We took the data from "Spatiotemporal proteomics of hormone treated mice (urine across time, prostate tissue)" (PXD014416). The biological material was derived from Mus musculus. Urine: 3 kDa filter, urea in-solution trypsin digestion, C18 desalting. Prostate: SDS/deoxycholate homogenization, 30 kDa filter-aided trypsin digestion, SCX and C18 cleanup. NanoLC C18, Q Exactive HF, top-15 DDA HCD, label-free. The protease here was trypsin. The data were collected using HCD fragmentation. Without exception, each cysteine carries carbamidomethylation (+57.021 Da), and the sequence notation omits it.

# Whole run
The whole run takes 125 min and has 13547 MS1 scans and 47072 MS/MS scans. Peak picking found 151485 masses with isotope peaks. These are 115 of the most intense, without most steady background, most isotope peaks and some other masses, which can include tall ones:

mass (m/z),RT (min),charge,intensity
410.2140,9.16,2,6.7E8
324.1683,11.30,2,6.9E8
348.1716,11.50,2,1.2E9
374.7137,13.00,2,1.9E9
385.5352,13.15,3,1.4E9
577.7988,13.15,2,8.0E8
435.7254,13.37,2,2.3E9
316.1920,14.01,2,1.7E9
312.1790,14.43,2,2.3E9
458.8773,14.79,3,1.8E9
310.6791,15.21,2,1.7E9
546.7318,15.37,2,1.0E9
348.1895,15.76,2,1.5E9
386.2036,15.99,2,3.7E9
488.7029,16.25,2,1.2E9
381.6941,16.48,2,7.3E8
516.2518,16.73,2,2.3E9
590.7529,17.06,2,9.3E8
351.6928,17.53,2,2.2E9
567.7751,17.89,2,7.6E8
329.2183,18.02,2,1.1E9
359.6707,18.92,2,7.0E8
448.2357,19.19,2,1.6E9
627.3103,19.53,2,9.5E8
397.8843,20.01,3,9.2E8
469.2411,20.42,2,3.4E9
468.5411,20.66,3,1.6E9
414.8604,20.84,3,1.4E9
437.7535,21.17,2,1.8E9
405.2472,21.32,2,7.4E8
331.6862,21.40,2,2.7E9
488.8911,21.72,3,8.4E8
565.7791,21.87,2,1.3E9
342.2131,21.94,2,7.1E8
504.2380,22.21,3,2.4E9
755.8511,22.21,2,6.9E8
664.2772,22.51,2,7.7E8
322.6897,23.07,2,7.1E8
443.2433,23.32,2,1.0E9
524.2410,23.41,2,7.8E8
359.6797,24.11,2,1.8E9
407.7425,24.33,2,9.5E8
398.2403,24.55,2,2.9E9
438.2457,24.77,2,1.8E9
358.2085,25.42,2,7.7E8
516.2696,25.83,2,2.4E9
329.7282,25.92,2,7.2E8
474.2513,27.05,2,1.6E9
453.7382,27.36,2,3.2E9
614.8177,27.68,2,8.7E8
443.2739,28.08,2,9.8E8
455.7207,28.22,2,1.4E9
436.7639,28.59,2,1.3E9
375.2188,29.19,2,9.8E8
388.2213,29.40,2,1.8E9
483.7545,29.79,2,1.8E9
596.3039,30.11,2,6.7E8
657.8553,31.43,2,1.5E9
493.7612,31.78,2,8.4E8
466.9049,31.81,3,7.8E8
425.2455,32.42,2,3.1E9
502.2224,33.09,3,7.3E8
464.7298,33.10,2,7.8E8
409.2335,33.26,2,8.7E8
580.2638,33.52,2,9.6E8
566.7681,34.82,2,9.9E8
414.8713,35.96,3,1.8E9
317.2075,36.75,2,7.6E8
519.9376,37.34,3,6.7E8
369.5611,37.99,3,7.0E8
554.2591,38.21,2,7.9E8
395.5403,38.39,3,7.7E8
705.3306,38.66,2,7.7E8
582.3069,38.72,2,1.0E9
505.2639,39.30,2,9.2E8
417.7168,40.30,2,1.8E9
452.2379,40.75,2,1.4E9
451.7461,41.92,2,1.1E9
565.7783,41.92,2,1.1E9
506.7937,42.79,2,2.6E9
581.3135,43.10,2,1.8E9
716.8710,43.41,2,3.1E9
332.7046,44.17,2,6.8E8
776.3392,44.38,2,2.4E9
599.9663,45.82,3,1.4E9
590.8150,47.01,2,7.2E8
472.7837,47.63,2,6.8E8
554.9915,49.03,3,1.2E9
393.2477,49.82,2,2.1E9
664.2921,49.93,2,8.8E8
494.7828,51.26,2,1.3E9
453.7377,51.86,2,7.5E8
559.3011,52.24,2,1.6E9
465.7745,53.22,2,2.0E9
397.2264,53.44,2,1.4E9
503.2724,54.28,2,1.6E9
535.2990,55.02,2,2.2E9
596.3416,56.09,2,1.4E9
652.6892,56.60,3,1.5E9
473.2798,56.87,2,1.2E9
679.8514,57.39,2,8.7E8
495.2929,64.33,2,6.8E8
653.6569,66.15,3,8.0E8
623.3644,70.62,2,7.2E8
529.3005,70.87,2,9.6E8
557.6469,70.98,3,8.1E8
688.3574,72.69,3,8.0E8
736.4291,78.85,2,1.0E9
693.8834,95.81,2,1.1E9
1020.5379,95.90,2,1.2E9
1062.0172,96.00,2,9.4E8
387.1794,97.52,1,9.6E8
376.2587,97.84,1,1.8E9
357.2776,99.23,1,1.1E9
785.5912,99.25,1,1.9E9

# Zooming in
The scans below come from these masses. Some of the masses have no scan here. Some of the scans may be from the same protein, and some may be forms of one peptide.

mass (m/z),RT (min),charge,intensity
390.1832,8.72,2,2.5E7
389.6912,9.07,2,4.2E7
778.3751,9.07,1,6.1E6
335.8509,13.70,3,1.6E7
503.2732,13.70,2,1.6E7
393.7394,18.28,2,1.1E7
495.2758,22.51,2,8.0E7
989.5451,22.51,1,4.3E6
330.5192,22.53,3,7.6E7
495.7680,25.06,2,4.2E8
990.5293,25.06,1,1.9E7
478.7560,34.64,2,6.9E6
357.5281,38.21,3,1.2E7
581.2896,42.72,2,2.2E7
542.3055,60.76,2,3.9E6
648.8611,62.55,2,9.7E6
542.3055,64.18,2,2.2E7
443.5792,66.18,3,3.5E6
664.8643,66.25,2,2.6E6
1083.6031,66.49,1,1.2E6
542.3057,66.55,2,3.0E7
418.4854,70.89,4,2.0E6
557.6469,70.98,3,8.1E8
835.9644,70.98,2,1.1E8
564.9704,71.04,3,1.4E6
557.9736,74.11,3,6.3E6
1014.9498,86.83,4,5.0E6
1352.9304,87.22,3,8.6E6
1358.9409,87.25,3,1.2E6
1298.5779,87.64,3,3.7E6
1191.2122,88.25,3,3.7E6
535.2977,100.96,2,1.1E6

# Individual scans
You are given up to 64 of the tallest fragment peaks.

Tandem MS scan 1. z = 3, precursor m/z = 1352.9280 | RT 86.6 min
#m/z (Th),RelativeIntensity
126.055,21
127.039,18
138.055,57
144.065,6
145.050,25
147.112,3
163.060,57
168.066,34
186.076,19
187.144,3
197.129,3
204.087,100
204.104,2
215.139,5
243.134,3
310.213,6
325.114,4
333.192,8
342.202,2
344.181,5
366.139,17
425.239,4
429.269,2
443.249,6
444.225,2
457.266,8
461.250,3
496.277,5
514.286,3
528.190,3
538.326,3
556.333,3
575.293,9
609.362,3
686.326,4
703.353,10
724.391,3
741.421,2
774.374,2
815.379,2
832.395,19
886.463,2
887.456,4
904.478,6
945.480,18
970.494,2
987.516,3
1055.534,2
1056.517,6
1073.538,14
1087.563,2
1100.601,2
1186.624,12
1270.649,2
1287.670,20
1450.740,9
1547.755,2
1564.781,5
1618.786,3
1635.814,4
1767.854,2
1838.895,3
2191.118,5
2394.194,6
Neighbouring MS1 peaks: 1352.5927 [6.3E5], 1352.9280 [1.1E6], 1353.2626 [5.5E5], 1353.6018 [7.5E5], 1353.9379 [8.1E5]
Peak assignments: nothing assigned
Proposed peptide: no peptide assigned

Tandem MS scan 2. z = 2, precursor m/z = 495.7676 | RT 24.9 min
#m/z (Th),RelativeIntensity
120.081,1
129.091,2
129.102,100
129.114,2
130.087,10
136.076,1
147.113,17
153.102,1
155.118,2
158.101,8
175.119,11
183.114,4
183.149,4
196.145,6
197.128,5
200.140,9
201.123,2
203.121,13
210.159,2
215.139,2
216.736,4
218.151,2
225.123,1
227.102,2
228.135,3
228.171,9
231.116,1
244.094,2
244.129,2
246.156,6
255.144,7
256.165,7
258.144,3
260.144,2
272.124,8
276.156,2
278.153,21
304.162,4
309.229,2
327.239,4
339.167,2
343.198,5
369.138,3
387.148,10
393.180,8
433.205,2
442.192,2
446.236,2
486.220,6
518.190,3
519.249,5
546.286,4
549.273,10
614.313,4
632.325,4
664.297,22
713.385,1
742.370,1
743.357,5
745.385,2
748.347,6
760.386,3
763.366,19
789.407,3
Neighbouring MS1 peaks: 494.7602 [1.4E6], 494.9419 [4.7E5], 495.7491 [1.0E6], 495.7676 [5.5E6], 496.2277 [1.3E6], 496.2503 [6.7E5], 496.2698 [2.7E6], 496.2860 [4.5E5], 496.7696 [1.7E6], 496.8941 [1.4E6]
Peak assignments:
* 147.113 = y1
* 278.153 = y2
* 393.180 = y3
* 549.273 = y5
* 664.297 = y6
* 763.366 = y7
* 446.236 = y8++
* 228.171 = b2
* 327.239 = b3
* 713.385 = b7
* 129.102 = y1-H2O
* 130.087 = y1-NH3
* 260.144 = y2-H2O
* 210.159 = b2-H2O
* 309.229 = b3-H2O
* 272.124 = int(VN[Deamidated]G)
* 343.198 = int(KVN[Deamidated])
* 387.148 = int(N[Deamidated]GVD)
Proposed peptide: VKVN[Deamidated]GVDMK, almost certain
Protein: Mucin-2 (Fcgbpl1, E9PVG8)

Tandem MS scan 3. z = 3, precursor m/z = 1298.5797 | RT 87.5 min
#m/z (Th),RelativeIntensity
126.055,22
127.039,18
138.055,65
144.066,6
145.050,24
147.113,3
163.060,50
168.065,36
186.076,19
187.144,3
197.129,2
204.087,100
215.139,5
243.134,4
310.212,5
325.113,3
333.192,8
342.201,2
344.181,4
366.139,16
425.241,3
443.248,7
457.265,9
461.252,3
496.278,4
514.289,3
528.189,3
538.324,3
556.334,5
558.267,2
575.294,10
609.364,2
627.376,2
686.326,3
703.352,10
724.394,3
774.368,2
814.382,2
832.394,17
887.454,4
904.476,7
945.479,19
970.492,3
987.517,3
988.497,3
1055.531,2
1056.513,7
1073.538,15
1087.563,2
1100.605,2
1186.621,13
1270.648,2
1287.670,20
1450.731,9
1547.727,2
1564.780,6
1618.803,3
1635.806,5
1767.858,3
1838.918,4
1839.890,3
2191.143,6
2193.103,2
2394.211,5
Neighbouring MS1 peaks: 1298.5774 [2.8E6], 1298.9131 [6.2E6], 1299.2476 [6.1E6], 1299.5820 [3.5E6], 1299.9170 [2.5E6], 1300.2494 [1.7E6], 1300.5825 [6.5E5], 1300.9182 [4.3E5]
Peak assignments:
* 147.113 = y1
* 333.192 = y2
* 461.252 = y3
* 575.294 = y4
* 703.352 = y5
* 832.394 = y6
* 945.479 = y7
* 1073.538 = y8
* 1186.621 = y9
* 1287.670 = y10
* 1450.731 = y11
* 1564.780 = y12
* 1635.806 = y13
* 215.139 = b2
* 457.265 = b4
* 556.334 = b5
* 627.376 = b6
* 904.476 = b8
* 558.267 = y4-NH3
* 686.326 = y5-NH3
* 814.382 = y6-H2O
* 1055.531 = y8-H2O
* 1056.513 = y8-NH3
* 1270.648 = y10-NH3
* 197.129 = b2-H2O
* 310.212 = b3-H2O
* 538.324 = b5-H2O
* 609.364 = b6-H2O
* 724.394 = b7-NH3
* 887.454 = b8-NH3
* 987.517 = b9-H2O
* 988.497 = b9-NH3
* 1100.605 = b10-H2O
* 187.144 = a2
* 138.055 = oxonium HexNAc fragment
* 144.066 = oxonium HexNAc fragment
* 168.065 = oxonium HexNAc-2H2O
* 186.076 = oxonium HexNAc-H2O
* 204.087 = oxonium HexNAc
* 366.139 = oxonium HexHexNAc
* 528.189 = oxonium Hex2HexNAc
* 2191.143 = Y0
* 2394.211 = Y1
* 243.134 = int(IE)
* 342.201 = int(IEV)
* 344.181 = int(TIE)
* 443.248 = int(TIEV)
Proposed peptide: ITIEVANYTLQLEQNQWK with an N-glycan of about 1703 Da, composition not settled, highly likely
Protein: Mucin-2 (Fcgbpl1, E9PVG8)

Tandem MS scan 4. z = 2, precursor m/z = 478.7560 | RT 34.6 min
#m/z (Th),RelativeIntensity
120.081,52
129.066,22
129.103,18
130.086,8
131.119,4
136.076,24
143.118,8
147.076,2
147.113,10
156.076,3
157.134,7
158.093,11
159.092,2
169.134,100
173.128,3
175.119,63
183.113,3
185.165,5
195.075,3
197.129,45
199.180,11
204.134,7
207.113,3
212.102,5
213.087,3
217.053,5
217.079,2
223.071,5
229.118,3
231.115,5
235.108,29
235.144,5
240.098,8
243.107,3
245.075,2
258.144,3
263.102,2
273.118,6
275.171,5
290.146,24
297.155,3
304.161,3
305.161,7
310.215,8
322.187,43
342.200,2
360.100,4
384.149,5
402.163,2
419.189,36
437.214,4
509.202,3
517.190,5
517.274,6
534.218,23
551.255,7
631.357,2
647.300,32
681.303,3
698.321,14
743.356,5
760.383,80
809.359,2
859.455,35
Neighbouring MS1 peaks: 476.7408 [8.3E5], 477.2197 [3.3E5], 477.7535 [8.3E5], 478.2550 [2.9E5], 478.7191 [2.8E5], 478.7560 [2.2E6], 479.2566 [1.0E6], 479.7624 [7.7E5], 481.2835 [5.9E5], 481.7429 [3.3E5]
Peak assignments:
* 175.119 = y1
* 290.146 = y2
* 419.189 = y3
* 534.218 = y4
* 647.300 = y5
* 760.383 = y6
* 859.455 = y7
* 197.129 = b2
* 310.215 = b3
* 158.093 = y1-NH3
* 273.118 = y2-NH3
* 402.163 = y3-NH3
* 517.190 = y4-NH3
* 743.356 = y6-NH3
* 169.134 = a2
* 229.118 = int(LD)
* 245.075 = int(DE)
* 342.200 = int(LLD)
Proposed peptide: PVLLDEDR, almost certain
Protein: Mucin-2 (Fcgbpl1, E9PVG8)

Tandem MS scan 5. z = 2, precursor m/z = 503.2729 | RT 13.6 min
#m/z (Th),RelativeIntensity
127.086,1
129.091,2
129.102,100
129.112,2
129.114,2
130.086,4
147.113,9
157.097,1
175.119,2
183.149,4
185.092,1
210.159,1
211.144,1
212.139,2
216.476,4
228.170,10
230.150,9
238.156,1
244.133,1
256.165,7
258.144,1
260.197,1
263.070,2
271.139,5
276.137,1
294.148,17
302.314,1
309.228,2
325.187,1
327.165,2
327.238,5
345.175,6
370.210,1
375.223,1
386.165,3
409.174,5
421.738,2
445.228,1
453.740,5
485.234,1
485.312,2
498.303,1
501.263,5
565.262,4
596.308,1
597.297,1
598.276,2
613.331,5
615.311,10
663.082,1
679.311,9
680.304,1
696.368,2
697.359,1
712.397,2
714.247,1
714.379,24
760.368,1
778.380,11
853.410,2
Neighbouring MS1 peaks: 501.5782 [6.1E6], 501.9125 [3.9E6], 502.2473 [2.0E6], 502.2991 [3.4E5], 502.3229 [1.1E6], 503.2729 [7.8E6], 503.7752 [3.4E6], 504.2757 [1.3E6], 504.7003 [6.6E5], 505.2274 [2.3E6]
Against scan 2, the neutral mass is about 15.01 Da heavier. Shared peaks include that scan's b2, b3 and y1. Shifted by that mass, divided by the ion's charge: scan 2's y6 to 679.311, y7 to 778.380, y8++ to 453.740.
Peak assignments:
* 147.113 = y1
* 294.148 = y2
* 409.174 = y3
* 565.262 = y5
* 679.311 = y6
* 778.380 = y7
* 453.740 = y8++
* 228.170 = b2
* 327.238 = b3
* 498.303 = b5
* 712.397 = b7
* 129.102 = y1-H2O
* 130.086 = y1-NH3
* 230.150 = y2-CH4SO
* 276.137 = y2-H2O
* 345.175 = y3-CH4SO
* 501.263 = y5-CH4SO
* 615.311 = y6-CH4SO
* 714.379 = y7-CH4SO
* 760.368 = y7-H2O
* 421.738 = y8-CH4SO++
* 445.228 = y8-NH3++
* 210.159 = b2-H2O
* 211.144 = b2-NH3
* 309.228 = b3-H2O
* 212.139 = b4-H2O++
* 271.139 = int(VNG)
* 370.210 = int(VNGV)
* 386.165 = int(NGVD)
Proposed peptide: VKVNGVDM[Oxidation]K, almost certain
Protein: Mucin-2 (Fcgbpl1, E9PVG8)

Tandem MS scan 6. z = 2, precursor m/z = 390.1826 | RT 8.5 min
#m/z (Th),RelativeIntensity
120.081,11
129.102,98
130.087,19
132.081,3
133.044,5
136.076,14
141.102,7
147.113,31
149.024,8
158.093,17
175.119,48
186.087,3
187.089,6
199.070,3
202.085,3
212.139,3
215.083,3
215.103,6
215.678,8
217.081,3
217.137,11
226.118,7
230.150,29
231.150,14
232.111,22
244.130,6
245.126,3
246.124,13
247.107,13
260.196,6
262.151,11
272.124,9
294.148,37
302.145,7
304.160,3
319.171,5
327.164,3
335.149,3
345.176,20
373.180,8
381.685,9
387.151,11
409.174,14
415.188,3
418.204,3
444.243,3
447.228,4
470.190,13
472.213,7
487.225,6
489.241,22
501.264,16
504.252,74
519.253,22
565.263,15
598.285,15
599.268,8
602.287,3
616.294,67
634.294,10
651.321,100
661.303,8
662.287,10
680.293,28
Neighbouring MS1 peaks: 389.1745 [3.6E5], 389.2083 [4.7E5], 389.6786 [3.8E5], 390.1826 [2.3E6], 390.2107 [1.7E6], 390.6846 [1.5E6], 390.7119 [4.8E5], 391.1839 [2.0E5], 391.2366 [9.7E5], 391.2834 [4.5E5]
Against scan 5, this peptide measures about 226.18 Da lighter. Shared peaks include scan 5's y1, y2, y3 and y5. Shifted by that mass: scan 5's b5 to 272.124 (b3 here).
Peak assignments:
* 147.113 = y1
* 294.148 = y2
* 409.174 = y3
* 565.263 = y5
* 680.293 = y6
* 215.103 = b2
* 272.124 = b3
* 129.102 = y1-H2O
* 130.087 = y1-NH3
* 230.150 = y2-CH4SO
* 345.176 = y3-CH4SO
* 444.243 = y4-CH4SO
* 501.264 = y5-CH4SO
* 616.294 = y6-CH4SO
* 662.287 = y6-H2O
* 244.130 = a3
Proposed peptide: VN[Deamidated]GVDM[Oxidation]K, almost certain
Protein: Mucin-2 (Fcgbpl1, E9PVG8)

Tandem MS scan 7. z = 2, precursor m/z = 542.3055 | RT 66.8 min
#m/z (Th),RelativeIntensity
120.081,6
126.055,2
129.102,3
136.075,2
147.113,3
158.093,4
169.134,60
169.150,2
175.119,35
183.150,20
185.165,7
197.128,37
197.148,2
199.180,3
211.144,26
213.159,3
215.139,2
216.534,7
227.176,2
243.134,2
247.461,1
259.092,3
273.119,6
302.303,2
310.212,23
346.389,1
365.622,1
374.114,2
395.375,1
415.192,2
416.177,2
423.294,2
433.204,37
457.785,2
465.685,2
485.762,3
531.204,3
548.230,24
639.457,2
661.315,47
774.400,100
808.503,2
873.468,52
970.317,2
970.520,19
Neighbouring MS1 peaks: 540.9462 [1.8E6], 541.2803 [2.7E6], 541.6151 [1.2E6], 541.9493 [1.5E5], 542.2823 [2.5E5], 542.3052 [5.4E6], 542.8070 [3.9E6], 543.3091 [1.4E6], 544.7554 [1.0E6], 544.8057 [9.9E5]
Against scan 4, the neutral mass is about 127.10 Da heavier. Recurring here: that scan's y1. Shifted by that mass: that scan's y4 to 661.315 (y5 here), y5 to 774.400 (y6 here).
Peak assignments:
* 175.119 = y1
* 433.204 = y3
* 548.230 = y4
* 661.315 = y5
* 774.400 = y6
* 873.468 = y7
* 970.520 = y8
* 485.762 = y8++
* 211.144 = b2
* 310.212 = b3
* 423.294 = b4
* 158.093 = y1-NH3
* 273.119 = y2-NH3
* 415.192 = y3-H2O
* 416.177 = y3-NH3
* 531.204 = y4-NH3
* 183.150 = a2
* 169.134 = int(PV-CO)
* 185.165 = int(VL-CO)
* 197.128 = int(PV)
* 199.180 = int(LL-CO)
* 213.159 = int(VL)
* 227.176 = int(LL)
* 259.092 = int(DE[Methyl])
Proposed peptide: LPVLLDE[Methyl]DR, highly likely
Protein: Mucin-2 (Fcgbpl1, E9PVG8)

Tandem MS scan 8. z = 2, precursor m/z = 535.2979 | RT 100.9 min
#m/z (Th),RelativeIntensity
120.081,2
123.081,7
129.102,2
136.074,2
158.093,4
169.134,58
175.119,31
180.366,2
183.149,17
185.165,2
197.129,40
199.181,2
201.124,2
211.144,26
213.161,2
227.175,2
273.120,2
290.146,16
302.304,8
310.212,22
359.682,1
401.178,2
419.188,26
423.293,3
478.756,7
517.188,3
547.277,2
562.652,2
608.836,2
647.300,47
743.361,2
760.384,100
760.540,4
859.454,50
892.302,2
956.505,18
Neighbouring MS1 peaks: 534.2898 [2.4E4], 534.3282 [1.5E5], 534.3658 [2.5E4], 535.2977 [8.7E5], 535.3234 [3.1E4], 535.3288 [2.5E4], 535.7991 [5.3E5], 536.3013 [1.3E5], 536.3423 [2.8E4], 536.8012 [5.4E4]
Against scan 7, the neutral mass is about 14.02 Da lighter. Shared peaks include scan 7's b2, b3, b4 and y1. Moved by the same mass: scan 7's y3 to 419.188, y5 to 647.300, y6 to 760.384, y7 to 859.454, y8 to 956.505.
Peak assignments:
* 175.119 = y1
* 290.146 = y2
* 419.188 = y3
* 647.300 = y5
* 760.384 = y6
* 859.454 = y7
* 956.505 = y8
* 478.756 = y8++
* 211.144 = b2
* 310.212 = b3
* 423.293 = b4
* 158.093 = y1-NH3
* 273.120 = y2-NH3
* 401.178 = y3-H2O
* 517.188 = y4-NH3
* 743.361 = y6-NH3
* 183.149 = a2
* 169.134 = int(PV-CO)
* 185.165 = int(VL-CO)
* 197.129 = int(PV)
* 199.181 = int(LL-CO)
* 213.161 = int(VL)
* 227.175 = int(LL)
Proposed peptide: LPVLLDEDR, almost certain
Protein: Mucin-2 (Fcgbpl1, E9PVG8)

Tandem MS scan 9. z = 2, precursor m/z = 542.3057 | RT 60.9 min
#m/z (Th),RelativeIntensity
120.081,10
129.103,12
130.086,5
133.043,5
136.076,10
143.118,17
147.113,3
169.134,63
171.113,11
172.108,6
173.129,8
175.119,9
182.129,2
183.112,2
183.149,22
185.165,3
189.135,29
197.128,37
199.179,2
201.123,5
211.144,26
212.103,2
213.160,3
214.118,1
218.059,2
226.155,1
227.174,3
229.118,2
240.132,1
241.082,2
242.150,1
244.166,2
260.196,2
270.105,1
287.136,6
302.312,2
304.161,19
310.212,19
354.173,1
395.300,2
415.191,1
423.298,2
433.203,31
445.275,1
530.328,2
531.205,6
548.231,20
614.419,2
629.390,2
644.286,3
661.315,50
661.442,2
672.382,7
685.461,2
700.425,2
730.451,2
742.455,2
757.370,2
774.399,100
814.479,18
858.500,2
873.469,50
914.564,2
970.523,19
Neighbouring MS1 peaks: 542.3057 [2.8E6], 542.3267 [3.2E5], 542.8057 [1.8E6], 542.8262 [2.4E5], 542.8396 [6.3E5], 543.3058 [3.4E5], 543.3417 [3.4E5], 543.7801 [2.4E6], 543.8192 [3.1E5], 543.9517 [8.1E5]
The same precursor as scan 7, but 6 min earlier. A modification may sit on another residue here, which would move the fragments between the two sites. The peaks in common include that scan's b3, b4, y3, y4, y5, y6, y7 and y8.
Peak assignments:
* 189.135 = y1
* 304.161 = y2
* 433.203 = y3
* 548.231 = y4
* 661.315 = y5
* 774.399 = y6
* 873.469 = y7
* 970.523 = y8
* 211.144 = b2
* 310.212 = b3
* 423.298 = b4
* 172.108 = y1-NH3
* 287.136 = y2-NH3
* 415.191 = y3-H2O
* 531.205 = y4-NH3
* 644.286 = y5-NH3
* 757.370 = y6-NH3
* 183.149 = a2
* 395.300 = a4
* 169.134 = int(PV-CO)
* 185.165 = int(VL-CO)
* 197.128 = int(PV)
* 199.179 = int(LL-CO)
* 201.123 = int(LD-CO)
* 213.160 = int(VL)
* 227.174 = int(LL)
* 229.118 = int(LD)
Proposed peptide: LPVLLDEDR[Methyl], about even or LPVLLDED[Methyl]R, less likely
Same sequence; the site is what is uncertain.
Protein: Mucin-2 (Fcgbpl1, E9PVG8)

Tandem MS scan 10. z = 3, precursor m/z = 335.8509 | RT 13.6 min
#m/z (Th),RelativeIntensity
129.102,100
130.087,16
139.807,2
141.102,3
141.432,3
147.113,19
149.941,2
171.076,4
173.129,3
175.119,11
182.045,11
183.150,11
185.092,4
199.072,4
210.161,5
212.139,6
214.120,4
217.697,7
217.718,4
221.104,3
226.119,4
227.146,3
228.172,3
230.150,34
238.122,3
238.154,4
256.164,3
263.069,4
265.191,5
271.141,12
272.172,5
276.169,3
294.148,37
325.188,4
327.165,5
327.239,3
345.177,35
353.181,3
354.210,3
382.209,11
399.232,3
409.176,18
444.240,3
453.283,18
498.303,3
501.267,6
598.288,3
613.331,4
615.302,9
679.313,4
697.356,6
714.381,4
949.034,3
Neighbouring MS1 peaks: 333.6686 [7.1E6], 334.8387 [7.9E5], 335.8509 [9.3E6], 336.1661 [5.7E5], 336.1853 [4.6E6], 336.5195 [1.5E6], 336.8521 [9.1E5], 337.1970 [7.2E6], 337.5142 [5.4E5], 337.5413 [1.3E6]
The same neutral mass as scan 5, at another charge and at about the same time. Recurring here: that scan's b2, b3, b5, y1, y2, y3 and y6.
Peak assignments:
* 147.113 = y1
* 294.148 = y2
* 409.176 = y3
* 679.313 = y6
* 228.172 = b2
* 327.239 = b3
* 498.303 = b5
* 129.102 = y1-H2O
* 130.087 = y1-NH3
* 230.150 = y2-CH4SO
* 345.177 = y3-CH4SO
* 501.267 = y5-CH4SO
* 714.381 = y7-CH4SO
* 210.161 = b2-H2O
* 212.139 = b4-H2O++
* 271.141 = int(VNG)
* 399.232 = int(KVNG)
Proposed peptide: VKVNGVDM[Oxidation]K, almost certain
Protein: Mucin-2 (Fcgbpl1, E9PVG8)

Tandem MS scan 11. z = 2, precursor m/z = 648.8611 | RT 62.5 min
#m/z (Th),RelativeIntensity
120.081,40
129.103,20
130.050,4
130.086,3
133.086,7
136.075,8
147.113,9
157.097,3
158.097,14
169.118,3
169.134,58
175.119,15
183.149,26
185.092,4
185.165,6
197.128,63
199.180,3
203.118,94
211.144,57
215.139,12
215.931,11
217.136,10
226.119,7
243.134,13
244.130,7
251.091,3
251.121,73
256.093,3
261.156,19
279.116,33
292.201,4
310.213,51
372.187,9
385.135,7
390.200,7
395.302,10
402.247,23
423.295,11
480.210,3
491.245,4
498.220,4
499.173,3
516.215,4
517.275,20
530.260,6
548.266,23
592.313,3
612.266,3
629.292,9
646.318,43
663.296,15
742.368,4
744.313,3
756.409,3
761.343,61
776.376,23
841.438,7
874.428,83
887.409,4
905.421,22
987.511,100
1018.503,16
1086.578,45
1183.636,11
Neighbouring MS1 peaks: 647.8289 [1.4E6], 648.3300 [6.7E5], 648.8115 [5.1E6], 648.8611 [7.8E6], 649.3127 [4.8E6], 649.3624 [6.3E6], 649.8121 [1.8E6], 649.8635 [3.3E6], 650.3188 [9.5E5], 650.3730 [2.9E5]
Compared with scan 8, the neutral mass is about 227.13 Da heavier. Shared peaks include that scan's b2, b3 and b4. Moved by the same mass: scan 8's y1 to 402.247 (y3 here), y2 to 517.275 (y4 here), y3 to 646.318 (y5 here), y5 to 874.428 (y7 here), y6 to 987.511 (y8 here).
Peak assignments:
* 402.247 = y3
* 517.275 = y4
* 646.318 = y5
* 761.343 = y6
* 874.428 = y7
* 987.511 = y8
* 1086.578 = y9
* 1183.636 = y10
* 592.313 = y10++
* 211.144 = b2
* 310.213 = b3
* 423.295 = b4
* 130.050 = y1-NH3
* 629.292 = y5-NH3
* 744.313 = y6-NH3
* 292.201 = b3-H2O
* 183.149 = a2
* 395.302 = a4
* 169.134 = int(PV-CO)
* 197.128 = int(PV)
Proposed peptide: LPVLLDEDRVQ, almost certain
Protein: Mucin-2 (Fcgbpl1, E9PVG8)

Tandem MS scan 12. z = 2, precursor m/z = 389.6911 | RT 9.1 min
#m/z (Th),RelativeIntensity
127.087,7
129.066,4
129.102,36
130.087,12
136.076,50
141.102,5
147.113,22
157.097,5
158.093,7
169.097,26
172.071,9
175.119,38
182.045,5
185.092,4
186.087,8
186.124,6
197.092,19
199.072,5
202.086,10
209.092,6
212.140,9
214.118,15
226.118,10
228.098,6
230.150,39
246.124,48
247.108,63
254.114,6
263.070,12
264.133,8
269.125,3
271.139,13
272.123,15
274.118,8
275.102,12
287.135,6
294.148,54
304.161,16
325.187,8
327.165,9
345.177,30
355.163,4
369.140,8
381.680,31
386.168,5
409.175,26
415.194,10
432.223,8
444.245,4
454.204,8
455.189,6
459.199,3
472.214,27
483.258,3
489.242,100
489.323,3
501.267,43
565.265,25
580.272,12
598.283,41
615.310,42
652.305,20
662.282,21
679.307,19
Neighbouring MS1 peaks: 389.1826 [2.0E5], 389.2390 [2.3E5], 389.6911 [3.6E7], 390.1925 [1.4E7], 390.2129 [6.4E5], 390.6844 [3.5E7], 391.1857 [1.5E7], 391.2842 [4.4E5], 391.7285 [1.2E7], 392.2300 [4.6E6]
Compared with scan 6, this peptide measures about 0.98 Da lighter. The peaks in common include that scan's y1, y2, y3 and y5. Shifted by that mass: scan 6's b2 to 214.118, b3 to 271.139, y6 to 679.307.
Peak assignments:
* 147.113 = y1
* 294.148 = y2
* 409.175 = y3
* 565.265 = y5
* 679.307 = y6
* 214.118 = b2
* 271.139 = b3
* 129.102 = y1-H2O
* 130.087 = y1-NH3
* 230.150 = y2-CH4SO
* 345.177 = y3-CH4SO
* 444.245 = y4-CH4SO
* 501.267 = y5-CH4SO
* 615.310 = y6-CH4SO
* 662.282 = y6-NH3
* 197.092 = b2-NH3
* 254.114 = b3-NH3
* 186.124 = a2
* 272.123 = int(GVD)
* 386.168 = int(NGVD)
Proposed peptide: VNGVDM[Oxidation]K, almost certain
Protein: Mucin-2 (Fcgbpl1, E9PVG8)

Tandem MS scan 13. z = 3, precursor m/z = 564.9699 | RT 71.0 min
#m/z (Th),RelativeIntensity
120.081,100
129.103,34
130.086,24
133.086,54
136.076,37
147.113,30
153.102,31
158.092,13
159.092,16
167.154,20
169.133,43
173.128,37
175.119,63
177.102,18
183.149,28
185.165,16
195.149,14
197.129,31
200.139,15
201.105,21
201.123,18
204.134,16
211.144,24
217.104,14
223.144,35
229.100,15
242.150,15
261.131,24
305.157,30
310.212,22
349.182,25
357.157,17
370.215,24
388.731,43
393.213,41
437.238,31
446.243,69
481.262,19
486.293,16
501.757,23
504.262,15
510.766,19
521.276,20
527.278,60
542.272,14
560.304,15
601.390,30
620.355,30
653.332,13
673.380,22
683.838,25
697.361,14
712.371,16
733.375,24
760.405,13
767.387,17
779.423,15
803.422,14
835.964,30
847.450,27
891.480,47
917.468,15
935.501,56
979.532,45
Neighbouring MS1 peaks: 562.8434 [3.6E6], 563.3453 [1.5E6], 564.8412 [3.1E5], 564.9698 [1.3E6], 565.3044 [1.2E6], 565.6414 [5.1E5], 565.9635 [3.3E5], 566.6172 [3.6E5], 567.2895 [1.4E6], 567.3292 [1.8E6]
Relative to scan 8, this peptide measures about 623.31 Da heavier. Shared peaks include scan 8's b2, b3 and y1.
Peak assignments:
* 175.119 = y1
* 521.276 = y4
* 620.355 = y5
* 388.731 = y6++
* 891.480 = y7
* 446.243 = y7++
* 510.766 = y8++
* 527.278 = y13+++
* 211.144 = b2
* 310.212 = b3
* 673.380 = b6
* 917.468 = b8
* 158.092 = y1-NH3
* 305.157 = y2-NH3
* 504.262 = y4-NH3
* 437.238 = y7-H2O++
* 501.757 = y8-H2O++
* 683.838 = y11-NH3++
* 733.375 = y12-NH3++
* 183.149 = a2
* 560.304 = int(PVLLD[Cation:Na])
* 120.081 = immonium F
Proposed peptide: LPVLLDEDRVQAFR + a sodium ion in place of a proton (+21.982 Da) (site open), highly likely
Protein: Mucin-2 (Fcgbpl1, E9PVG8)

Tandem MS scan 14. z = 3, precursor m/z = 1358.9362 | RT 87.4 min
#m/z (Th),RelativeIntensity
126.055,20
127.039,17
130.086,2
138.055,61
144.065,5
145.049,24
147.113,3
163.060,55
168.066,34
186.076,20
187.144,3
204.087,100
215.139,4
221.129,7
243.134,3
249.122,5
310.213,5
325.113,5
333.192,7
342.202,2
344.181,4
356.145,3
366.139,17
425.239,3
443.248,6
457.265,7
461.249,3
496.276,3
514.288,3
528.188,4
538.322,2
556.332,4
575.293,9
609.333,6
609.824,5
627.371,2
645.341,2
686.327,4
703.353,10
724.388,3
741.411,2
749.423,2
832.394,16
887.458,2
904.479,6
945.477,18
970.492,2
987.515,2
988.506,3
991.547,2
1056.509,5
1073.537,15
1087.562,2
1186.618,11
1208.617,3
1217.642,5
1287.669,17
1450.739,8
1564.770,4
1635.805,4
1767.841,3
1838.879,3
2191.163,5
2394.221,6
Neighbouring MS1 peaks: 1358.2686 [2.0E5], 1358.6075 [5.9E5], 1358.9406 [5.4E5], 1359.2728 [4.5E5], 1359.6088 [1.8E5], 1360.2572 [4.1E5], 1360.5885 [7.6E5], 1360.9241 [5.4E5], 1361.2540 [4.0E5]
Peak assignments:
* 147.113 = y1
* 333.192 = y2
* 461.249 = y3
* 575.293 = y4
* 703.353 = y5
* 832.394 = y6
* 945.477 = y7
* 1073.537 = y8
* 1186.618 = y9
* 1287.669 = y10
* 1450.739 = y11
* 1564.770 = y12
* 1635.805 = y13
* 215.139 = b2
* 457.265 = b4
* 556.332 = b5
* 627.371 = b6
* 741.411 = b7
* 904.479 = b8
* 130.086 = y1-NH3
* 686.327 = y5-NH3
* 1056.509 = y8-NH3
* 310.213 = b3-H2O
* 538.322 = b5-H2O
* 724.388 = b7-NH3
* 887.458 = b8-NH3
* 987.515 = b9-H2O
* 988.506 = b9-NH3
* 187.144 = a2
* 138.055 = oxonium HexNAc fragment
* 144.065 = oxonium HexNAc fragment
* 168.066 = oxonium HexNAc-2H2O
* 186.076 = oxonium HexNAc-H2O
* 204.087 = oxonium HexNAc
* 366.139 = oxonium HexHexNAc
* 528.188 = oxonium Hex2HexNAc
* 2191.163 = Y0
* 2394.221 = Y1
* 243.134 = int(IE)
* 342.202 = int(IEV)
* 344.181 = int(TIE)
* 443.248 = int(TIEV)
Proposed peptide: ITIEVANYTLQLEQNQWK with an N-glycan of about 1882 Da, composition not settled, taking the precursor as the M+2 isotope peak, highly likely
Protein: Mucin-2 (Fcgbpl1, E9PVG8)

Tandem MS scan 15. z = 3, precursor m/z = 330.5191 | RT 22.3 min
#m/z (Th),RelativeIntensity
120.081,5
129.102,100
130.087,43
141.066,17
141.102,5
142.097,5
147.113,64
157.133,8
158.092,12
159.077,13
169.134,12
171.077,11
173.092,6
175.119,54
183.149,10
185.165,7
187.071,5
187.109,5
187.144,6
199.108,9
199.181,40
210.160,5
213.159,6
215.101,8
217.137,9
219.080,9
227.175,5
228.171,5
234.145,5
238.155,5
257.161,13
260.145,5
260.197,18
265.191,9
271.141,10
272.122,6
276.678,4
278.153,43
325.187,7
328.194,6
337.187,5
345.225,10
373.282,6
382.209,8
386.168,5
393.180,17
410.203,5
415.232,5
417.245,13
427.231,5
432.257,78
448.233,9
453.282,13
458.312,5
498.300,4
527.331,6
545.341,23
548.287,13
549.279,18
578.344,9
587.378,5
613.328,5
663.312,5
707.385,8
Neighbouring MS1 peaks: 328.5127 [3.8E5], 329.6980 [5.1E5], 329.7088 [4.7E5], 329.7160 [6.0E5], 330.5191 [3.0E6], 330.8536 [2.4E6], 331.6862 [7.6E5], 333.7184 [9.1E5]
Relative to scan 2, the neutral mass is about 0.99 Da lighter. Shared peaks include that scan's b2, y1, y2 and y3. Shifted by that mass: that scan's y6 to 663.312.
Peak assignments:
* 147.113 = y1
* 278.153 = y2
* 393.180 = y3
* 663.312 = y6
* 228.171 = b2
* 498.300 = b5
* 129.102 = y1-H2O
* 130.087 = y1-NH3
* 210.160 = b2-H2O
* 271.141 = int(VNG)
* 272.122 = int(GVD)
* 386.168 = int(NGVD)
Proposed peptide: VKVNGVDMK, almost certain
Protein: Mucin-2 (Fcgbpl1, E9PVG8)

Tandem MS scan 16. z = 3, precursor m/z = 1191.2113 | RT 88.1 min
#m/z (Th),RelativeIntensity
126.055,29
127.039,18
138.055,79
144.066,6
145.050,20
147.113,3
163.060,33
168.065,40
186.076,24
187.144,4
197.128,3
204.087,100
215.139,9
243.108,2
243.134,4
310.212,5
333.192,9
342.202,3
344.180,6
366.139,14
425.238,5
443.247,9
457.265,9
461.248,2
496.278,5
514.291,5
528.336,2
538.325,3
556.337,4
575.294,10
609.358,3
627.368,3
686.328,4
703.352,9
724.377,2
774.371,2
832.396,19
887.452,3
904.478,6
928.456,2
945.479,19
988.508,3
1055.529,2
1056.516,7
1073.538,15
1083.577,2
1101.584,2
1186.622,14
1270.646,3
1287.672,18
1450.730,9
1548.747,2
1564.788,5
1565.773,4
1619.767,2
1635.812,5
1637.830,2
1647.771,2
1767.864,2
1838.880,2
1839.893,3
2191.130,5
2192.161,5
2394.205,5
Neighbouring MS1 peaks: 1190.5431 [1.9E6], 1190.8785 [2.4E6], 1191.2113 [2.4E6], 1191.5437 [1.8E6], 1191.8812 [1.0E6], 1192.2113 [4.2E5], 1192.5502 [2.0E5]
Peak assignments:
* 147.113 = y1
* 333.192 = y2
* 461.248 = y3
* 575.294 = y4
* 703.352 = y5
* 832.396 = y6
* 945.479 = y7
* 1073.538 = y8
* 1186.622 = y9
* 1287.672 = y10
* 1450.730 = y11
* 1564.788 = y12
* 1635.812 = y13
* 215.139 = b2
* 457.265 = b4
* 556.337 = b5
* 627.368 = b6
* 904.478 = b8
* 686.328 = y5-NH3
* 928.456 = y7-NH3
* 1055.529 = y8-H2O
* 1056.516 = y8-NH3
* 1270.646 = y10-NH3
* 774.371 = y12-NH3++
* 197.128 = b2-H2O
* 310.212 = b3-H2O
* 538.325 = b5-H2O
* 609.358 = b6-H2O
* 887.452 = b8-NH3
* 988.508 = b9-NH3
* 1101.584 = b10-NH3
* 187.144 = a2
* 528.336 = a5
* 138.055 = oxonium HexNAc fragment
* 144.066 = oxonium HexNAc fragment
* 168.065 = oxonium HexNAc-2H2O
* 186.076 = oxonium HexNAc-H2O
* 204.087 = oxonium HexNAc
* 366.139 = oxonium HexHexNAc
* 2191.130 = Y0
* 2394.205 = Y1
* 243.108 = int(QN)
* 243.134 = int(IE)
* 342.202 = int(IEV)
* 344.180 = int(TIE)
* 443.247 = int(TIEV)
Proposed peptide: ITIEVANYTLQLEQNQWK carrying about 1378 Da of N-glycan of unsettled composition, taking the precursor as the M+2 isotope peak, highly likely
Protein: Mucin-2 (Fcgbpl1, E9PVG8)

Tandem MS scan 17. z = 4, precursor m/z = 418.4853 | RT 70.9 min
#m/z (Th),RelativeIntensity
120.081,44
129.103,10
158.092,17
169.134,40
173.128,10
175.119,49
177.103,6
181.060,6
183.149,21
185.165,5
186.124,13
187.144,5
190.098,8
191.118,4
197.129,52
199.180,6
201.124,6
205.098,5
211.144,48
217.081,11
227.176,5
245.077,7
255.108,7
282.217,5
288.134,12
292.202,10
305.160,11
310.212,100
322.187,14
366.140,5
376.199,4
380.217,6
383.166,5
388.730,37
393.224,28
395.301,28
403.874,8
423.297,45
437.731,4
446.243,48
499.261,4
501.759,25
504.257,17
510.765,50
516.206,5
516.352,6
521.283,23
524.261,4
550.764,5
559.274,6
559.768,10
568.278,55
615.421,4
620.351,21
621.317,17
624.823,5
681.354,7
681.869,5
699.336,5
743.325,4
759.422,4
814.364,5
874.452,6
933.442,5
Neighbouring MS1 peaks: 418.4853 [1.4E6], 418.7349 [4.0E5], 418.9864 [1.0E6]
Compared with scan 13, this peptide measures about 21.98 Da lighter. Shared peaks include scan 13's b2, b3, y1, y4, y5, y6++, y7++ and y8++.
Peak assignments:
* 175.119 = y1
* 322.187 = y2
* 393.224 = y3
* 521.283 = y4
* 620.351 = y5
* 388.730 = y6++
* 446.243 = y7++
* 510.765 = y8++
* 568.278 = y9++
* 624.823 = y10++
* 211.144 = b2
* 310.212 = b3
* 423.297 = b4
* 158.092 = y1-NH3
* 305.160 = y2-NH3
* 376.199 = y3-NH3
* 504.257 = y4-NH3
* 759.422 = y6-NH3
* 380.217 = y6-NH3++
* 874.452 = y7-NH3
* 437.731 = y7-NH3++
* 501.759 = y8-H2O++
* 559.274 = y9-H2O++
* 559.768 = y9-NH3++
* 292.202 = b3-H2O
* 183.149 = a2
* 282.217 = a3
* 395.301 = a4
* 169.134 = int(PV-CO)
* 197.129 = int(PV)
* 199.180 = int(LL-CO)
* 217.081 = int(DE-CO)
* 227.176 = int(LL)
* 245.077 = int(DE)
* 499.261 = int(DRVQ)
* 516.206 = int(DEDR)
* 120.081 = immonium F
Proposed peptide: LPVLLDEDRVQAFR, almost certain
Protein: Mucin-2 (Fcgbpl1, E9PVG8)

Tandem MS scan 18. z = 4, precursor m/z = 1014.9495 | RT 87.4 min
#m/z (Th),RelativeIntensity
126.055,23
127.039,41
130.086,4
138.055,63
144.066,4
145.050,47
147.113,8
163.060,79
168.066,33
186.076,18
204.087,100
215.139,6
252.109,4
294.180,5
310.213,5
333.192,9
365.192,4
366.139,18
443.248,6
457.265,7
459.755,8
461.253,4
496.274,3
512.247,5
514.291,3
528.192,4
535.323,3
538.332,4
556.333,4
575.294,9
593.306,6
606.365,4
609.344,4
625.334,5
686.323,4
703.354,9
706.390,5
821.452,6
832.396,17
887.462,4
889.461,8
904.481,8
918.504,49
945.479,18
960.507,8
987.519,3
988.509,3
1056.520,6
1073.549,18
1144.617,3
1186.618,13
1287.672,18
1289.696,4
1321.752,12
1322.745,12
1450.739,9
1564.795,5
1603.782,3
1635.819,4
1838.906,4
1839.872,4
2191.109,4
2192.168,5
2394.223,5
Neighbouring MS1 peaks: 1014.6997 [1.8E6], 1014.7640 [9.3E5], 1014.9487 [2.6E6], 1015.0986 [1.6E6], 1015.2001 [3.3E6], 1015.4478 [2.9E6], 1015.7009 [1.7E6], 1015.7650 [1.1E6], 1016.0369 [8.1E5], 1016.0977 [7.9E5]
Peak assignments: nothing assigned
Proposed peptide: no reliable match

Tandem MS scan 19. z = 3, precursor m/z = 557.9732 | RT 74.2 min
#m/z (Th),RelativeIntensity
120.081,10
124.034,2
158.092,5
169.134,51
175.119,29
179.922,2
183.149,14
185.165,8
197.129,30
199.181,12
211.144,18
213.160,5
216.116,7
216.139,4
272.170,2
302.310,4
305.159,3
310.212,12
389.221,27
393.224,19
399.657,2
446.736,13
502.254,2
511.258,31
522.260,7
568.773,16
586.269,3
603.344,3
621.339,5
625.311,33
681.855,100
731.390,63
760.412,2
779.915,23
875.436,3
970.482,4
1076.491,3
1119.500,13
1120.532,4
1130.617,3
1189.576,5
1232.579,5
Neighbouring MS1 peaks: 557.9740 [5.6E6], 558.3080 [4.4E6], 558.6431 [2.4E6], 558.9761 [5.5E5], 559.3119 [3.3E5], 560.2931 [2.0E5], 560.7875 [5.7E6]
Relative to scan 17, this peptide measures about 0.99 Da heavier. Shared peaks include scan 17's b2, b3, y1 and y3. Shifted by that mass, divided by the ion's charge: that scan's y4 to 522.260, y5 to 621.339, y6++ to 389.221, y7++ to 446.736, y8++ to 511.258.
Peak assignments:
* 175.119 = y1
* 393.224 = y3
* 522.260 = y4
* 621.339 = y5
* 389.221 = y6++
* 446.736 = y7++
* 511.258 = y8++
* 568.773 = y9++
* 625.311 = y10++
* 681.855 = y11++
* 731.390 = y12++
* 779.915 = y13++
* 211.144 = b2
* 310.212 = b3
* 158.092 = y1-NH3
* 305.159 = y2-NH3
* 760.412 = y6-NH3
* 875.436 = y7-NH3
* 502.254 = y8-H2O++
* 1119.500 = y9-NH3
* 1232.579 = y10-NH3
* 183.149 = a2
* 169.134 = int(PV-CO)
* 185.165 = int(VL-CO)
* 197.129 = int(PV)
* 213.160 = int(VL)
* 120.081 = immonium F
Proposed peptide: LPVLLDEDRVQ[Deamidated]AFR, almost certain
Protein: Mucin-2 (Fcgbpl1, E9PVG8)

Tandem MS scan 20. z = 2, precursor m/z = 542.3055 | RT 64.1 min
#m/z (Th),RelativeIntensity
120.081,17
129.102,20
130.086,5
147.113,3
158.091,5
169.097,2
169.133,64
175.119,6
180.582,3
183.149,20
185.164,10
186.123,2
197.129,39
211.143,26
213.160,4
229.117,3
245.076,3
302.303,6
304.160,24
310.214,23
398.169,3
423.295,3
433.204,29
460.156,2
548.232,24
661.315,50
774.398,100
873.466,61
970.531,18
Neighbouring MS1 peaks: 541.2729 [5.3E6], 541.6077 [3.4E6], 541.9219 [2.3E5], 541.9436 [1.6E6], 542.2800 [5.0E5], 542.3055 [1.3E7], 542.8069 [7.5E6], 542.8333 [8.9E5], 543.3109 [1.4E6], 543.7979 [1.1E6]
Peak assignments: nothing assigned
Proposed peptide: none found

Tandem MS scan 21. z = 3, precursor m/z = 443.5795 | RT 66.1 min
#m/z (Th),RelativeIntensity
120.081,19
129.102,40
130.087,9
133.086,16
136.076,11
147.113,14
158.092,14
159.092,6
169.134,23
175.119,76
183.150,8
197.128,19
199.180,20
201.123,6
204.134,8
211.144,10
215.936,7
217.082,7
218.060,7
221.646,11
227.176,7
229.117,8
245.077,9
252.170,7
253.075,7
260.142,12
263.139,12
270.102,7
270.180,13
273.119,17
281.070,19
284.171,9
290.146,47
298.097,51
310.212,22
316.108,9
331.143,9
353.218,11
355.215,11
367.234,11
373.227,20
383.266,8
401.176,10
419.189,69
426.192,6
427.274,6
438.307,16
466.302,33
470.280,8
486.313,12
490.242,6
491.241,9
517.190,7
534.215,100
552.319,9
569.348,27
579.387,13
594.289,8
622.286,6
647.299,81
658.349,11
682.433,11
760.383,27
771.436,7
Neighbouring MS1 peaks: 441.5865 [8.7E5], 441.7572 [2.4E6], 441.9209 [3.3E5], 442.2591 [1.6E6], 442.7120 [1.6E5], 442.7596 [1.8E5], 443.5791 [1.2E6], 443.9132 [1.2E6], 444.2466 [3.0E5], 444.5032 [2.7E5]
Compared with scan 8, this peptide measures about 259.14 Da heavier. Recurring here: that scan's y1, y2, y3, y5 and y6. Shifted by that mass: scan 8's b2 to 470.280 (b4 here), b3 to 569.348 (b5 here), b4 to 682.433 (b6 here).
Peak assignments:
* 175.119 = y1
* 290.146 = y2
* 419.189 = y3
* 534.215 = y4
* 647.299 = y5
* 760.383 = y6
* 260.142 = b2
* 373.227 = b3
* 470.280 = b4
* 569.348 = b5
* 682.433 = b6
* 158.092 = y1-NH3
* 273.119 = y2-NH3
* 401.176 = y3-H2O
* 517.190 = y4-NH3
* 355.215 = b3-H2O
* 552.319 = b5-NH3
* 169.134 = int(PV-CO)
* 183.150 = int(LP-CO)
* 197.128 = int(PV)
* 199.180 = int(LL-CO)
* 201.123 = int(LD-CO)
* 211.144 = int(LP)
* 217.082 = int(DE-CO)
* 227.176 = int(LL)
* 229.117 = int(LD)
* 245.077 = int(DE)
* 310.212 = int(LPV)
* 438.307 = int(KLPV)
Proposed peptide: MKLPVLLDEDR, almost certain
Protein: Mucin-2 (Fcgbpl1, E9PVG8)

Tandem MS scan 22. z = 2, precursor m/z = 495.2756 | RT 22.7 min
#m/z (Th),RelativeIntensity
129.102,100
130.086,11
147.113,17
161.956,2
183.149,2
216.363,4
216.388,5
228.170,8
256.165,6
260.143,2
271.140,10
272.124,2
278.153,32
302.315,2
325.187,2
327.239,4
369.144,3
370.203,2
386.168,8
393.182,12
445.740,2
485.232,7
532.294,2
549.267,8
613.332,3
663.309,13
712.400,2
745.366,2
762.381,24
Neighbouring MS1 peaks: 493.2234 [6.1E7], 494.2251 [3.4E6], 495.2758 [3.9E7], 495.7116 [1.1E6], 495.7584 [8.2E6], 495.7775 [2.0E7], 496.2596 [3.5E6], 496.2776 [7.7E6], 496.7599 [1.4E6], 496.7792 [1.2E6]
Same neutral mass as scan 15, in a different charge state and at about the same time. Shared peaks include scan 15's b2, y1, y2, y3 and y6.
Peak assignments:
* 147.113 = y1
* 278.153 = y2
* 393.182 = y3
* 549.267 = y5
* 663.309 = y6
* 762.381 = y7
* 445.740 = y8++
* 228.170 = b2
* 327.239 = b3
* 712.400 = b7
* 129.102 = y1-H2O
* 130.086 = y1-NH3
* 260.143 = y2-H2O
* 745.366 = y7-NH3
* 271.140 = int(VNG)
* 272.124 = int(GVD)
* 386.168 = int(NGVD)
Proposed peptide: VKVNGVDMK, almost certain
Protein: Mucin-2 (Fcgbpl1, E9PVG8)

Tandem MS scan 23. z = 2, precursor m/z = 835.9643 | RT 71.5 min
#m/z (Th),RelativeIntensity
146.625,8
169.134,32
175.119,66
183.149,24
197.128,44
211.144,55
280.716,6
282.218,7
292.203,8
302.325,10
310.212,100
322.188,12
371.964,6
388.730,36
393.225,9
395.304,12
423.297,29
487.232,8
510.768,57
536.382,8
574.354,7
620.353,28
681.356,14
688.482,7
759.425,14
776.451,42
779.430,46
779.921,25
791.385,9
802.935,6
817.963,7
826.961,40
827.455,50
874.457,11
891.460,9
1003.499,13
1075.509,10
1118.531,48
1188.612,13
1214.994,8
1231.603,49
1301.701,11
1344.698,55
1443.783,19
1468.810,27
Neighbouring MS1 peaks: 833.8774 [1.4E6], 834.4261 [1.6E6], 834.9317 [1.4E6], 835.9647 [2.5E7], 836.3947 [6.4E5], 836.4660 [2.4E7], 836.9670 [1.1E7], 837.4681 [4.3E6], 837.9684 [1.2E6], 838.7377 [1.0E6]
The same neutral mass as scan 17, in a different charge state. The peaks in common include that scan's b2, b3, b4, y1, y2, y3, y5 and y8++.
Peak assignments:
* 175.119 = y1
* 322.188 = y2
* 393.225 = y3
* 620.353 = y5
* 776.451 = y6
* 510.768 = y8++
* 681.356 = y11++
* 779.430 = y13++
* 211.144 = b2
* 310.212 = b3
* 423.297 = b4
* 536.382 = b5
* 759.425 = y6-NH3
* 874.457 = y7-NH3
* 1003.499 = y8-NH3
* 1118.531 = y9-NH3
* 1231.603 = y10-NH3
* 1344.698 = y11-NH3
* 292.203 = b3-H2O
* 183.149 = a2
* 282.218 = a3
* 395.304 = a4
* 826.961 = p-H2O++
* 827.455 = p-NH3++
* 169.134 = int(PV-CO)
* 197.128 = int(PV)
Proposed peptide: LPVLLDEDRVQAFR, almost certain
Protein: Mucin-2 (Fcgbpl1, E9PVG8)

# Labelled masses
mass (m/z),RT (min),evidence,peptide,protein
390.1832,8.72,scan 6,VN[Deamidated]GVDM[Oxidation]K,Fcgbpl1
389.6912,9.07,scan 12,VNGVDM[Oxidation]K,Fcgbpl1
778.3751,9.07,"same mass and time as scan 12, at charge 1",VNGVDM[Oxidation]K,Fcgbpl1
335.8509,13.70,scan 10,VKVNGVDM[Oxidation]K,Fcgbpl1
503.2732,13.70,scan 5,VKVNGVDM[Oxidation]K,Fcgbpl1
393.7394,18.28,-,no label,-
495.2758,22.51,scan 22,VKVNGVDMK,Fcgbpl1
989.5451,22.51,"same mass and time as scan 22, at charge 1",VKVNGVDMK,Fcgbpl1
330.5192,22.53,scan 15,VKVNGVDMK,Fcgbpl1
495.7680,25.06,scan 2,VKVN[Deamidated]GVDMK,Fcgbpl1
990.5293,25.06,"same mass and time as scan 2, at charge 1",VKVN[Deamidated]GVDMK,Fcgbpl1
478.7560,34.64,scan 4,PVLLDEDR,Fcgbpl1
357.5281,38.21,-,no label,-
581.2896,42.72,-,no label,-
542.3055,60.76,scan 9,LPVLLDEDR[Methyl] (site uncertain),Fcgbpl1
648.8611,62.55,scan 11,LPVLLDEDRVQ,Fcgbpl1
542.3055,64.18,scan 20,no label,-
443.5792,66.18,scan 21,MKLPVLLDEDR,Fcgbpl1
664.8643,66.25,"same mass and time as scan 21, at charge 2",MKLPVLLDEDR,Fcgbpl1
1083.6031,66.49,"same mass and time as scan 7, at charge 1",LPVLLDE[Methyl]DR,Fcgbpl1
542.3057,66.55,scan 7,LPVLLDE[Methyl]DR,Fcgbpl1
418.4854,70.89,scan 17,LPVLLDEDRVQAFR,Fcgbpl1
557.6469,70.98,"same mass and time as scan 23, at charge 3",LPVLLDEDRVQAFR,Fcgbpl1
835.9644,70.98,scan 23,LPVLLDEDRVQAFR,Fcgbpl1
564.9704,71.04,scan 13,"LPVLLDEDRVQAFR, carrying a sodium ion in place of a proton (+21.982 Da) at an undetermined site",Fcgbpl1
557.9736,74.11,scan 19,LPVLLDEDRVQ[Deamidated]AFR,Fcgbpl1
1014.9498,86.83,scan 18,no label,-
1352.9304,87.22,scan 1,no label,-
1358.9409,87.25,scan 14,"ITIEVANYTLQLEQNQWK carrying about 1882 Da of N-glycan of unsettled composition, taking the precursor as the M+2 isotope peak",Fcgbpl1
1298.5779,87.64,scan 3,"ITIEVANYTLQLEQNQWK, glycosylated (about 1703 Da of glycan, composition uncertain)",Fcgbpl1
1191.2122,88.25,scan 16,"ITIEVANYTLQLEQNQWK, glycosylated (about 1378 Da of glycan, composition uncertain), taking the precursor as the M+2 isotope peak",Fcgbpl1
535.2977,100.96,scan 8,LPVLLDEDR,Fcgbpl1

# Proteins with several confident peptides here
- Scans 2, 3, 4, 5, 6, 7, 8, 9, 10, 11, 12, 13, 14, 15, 16, 17, 19, 21, 22 and 23: 8 peptides of Mucin-2 (Fcgbpl1, E9PVG8). These scans cover residues 893-933 of its 2581 residues.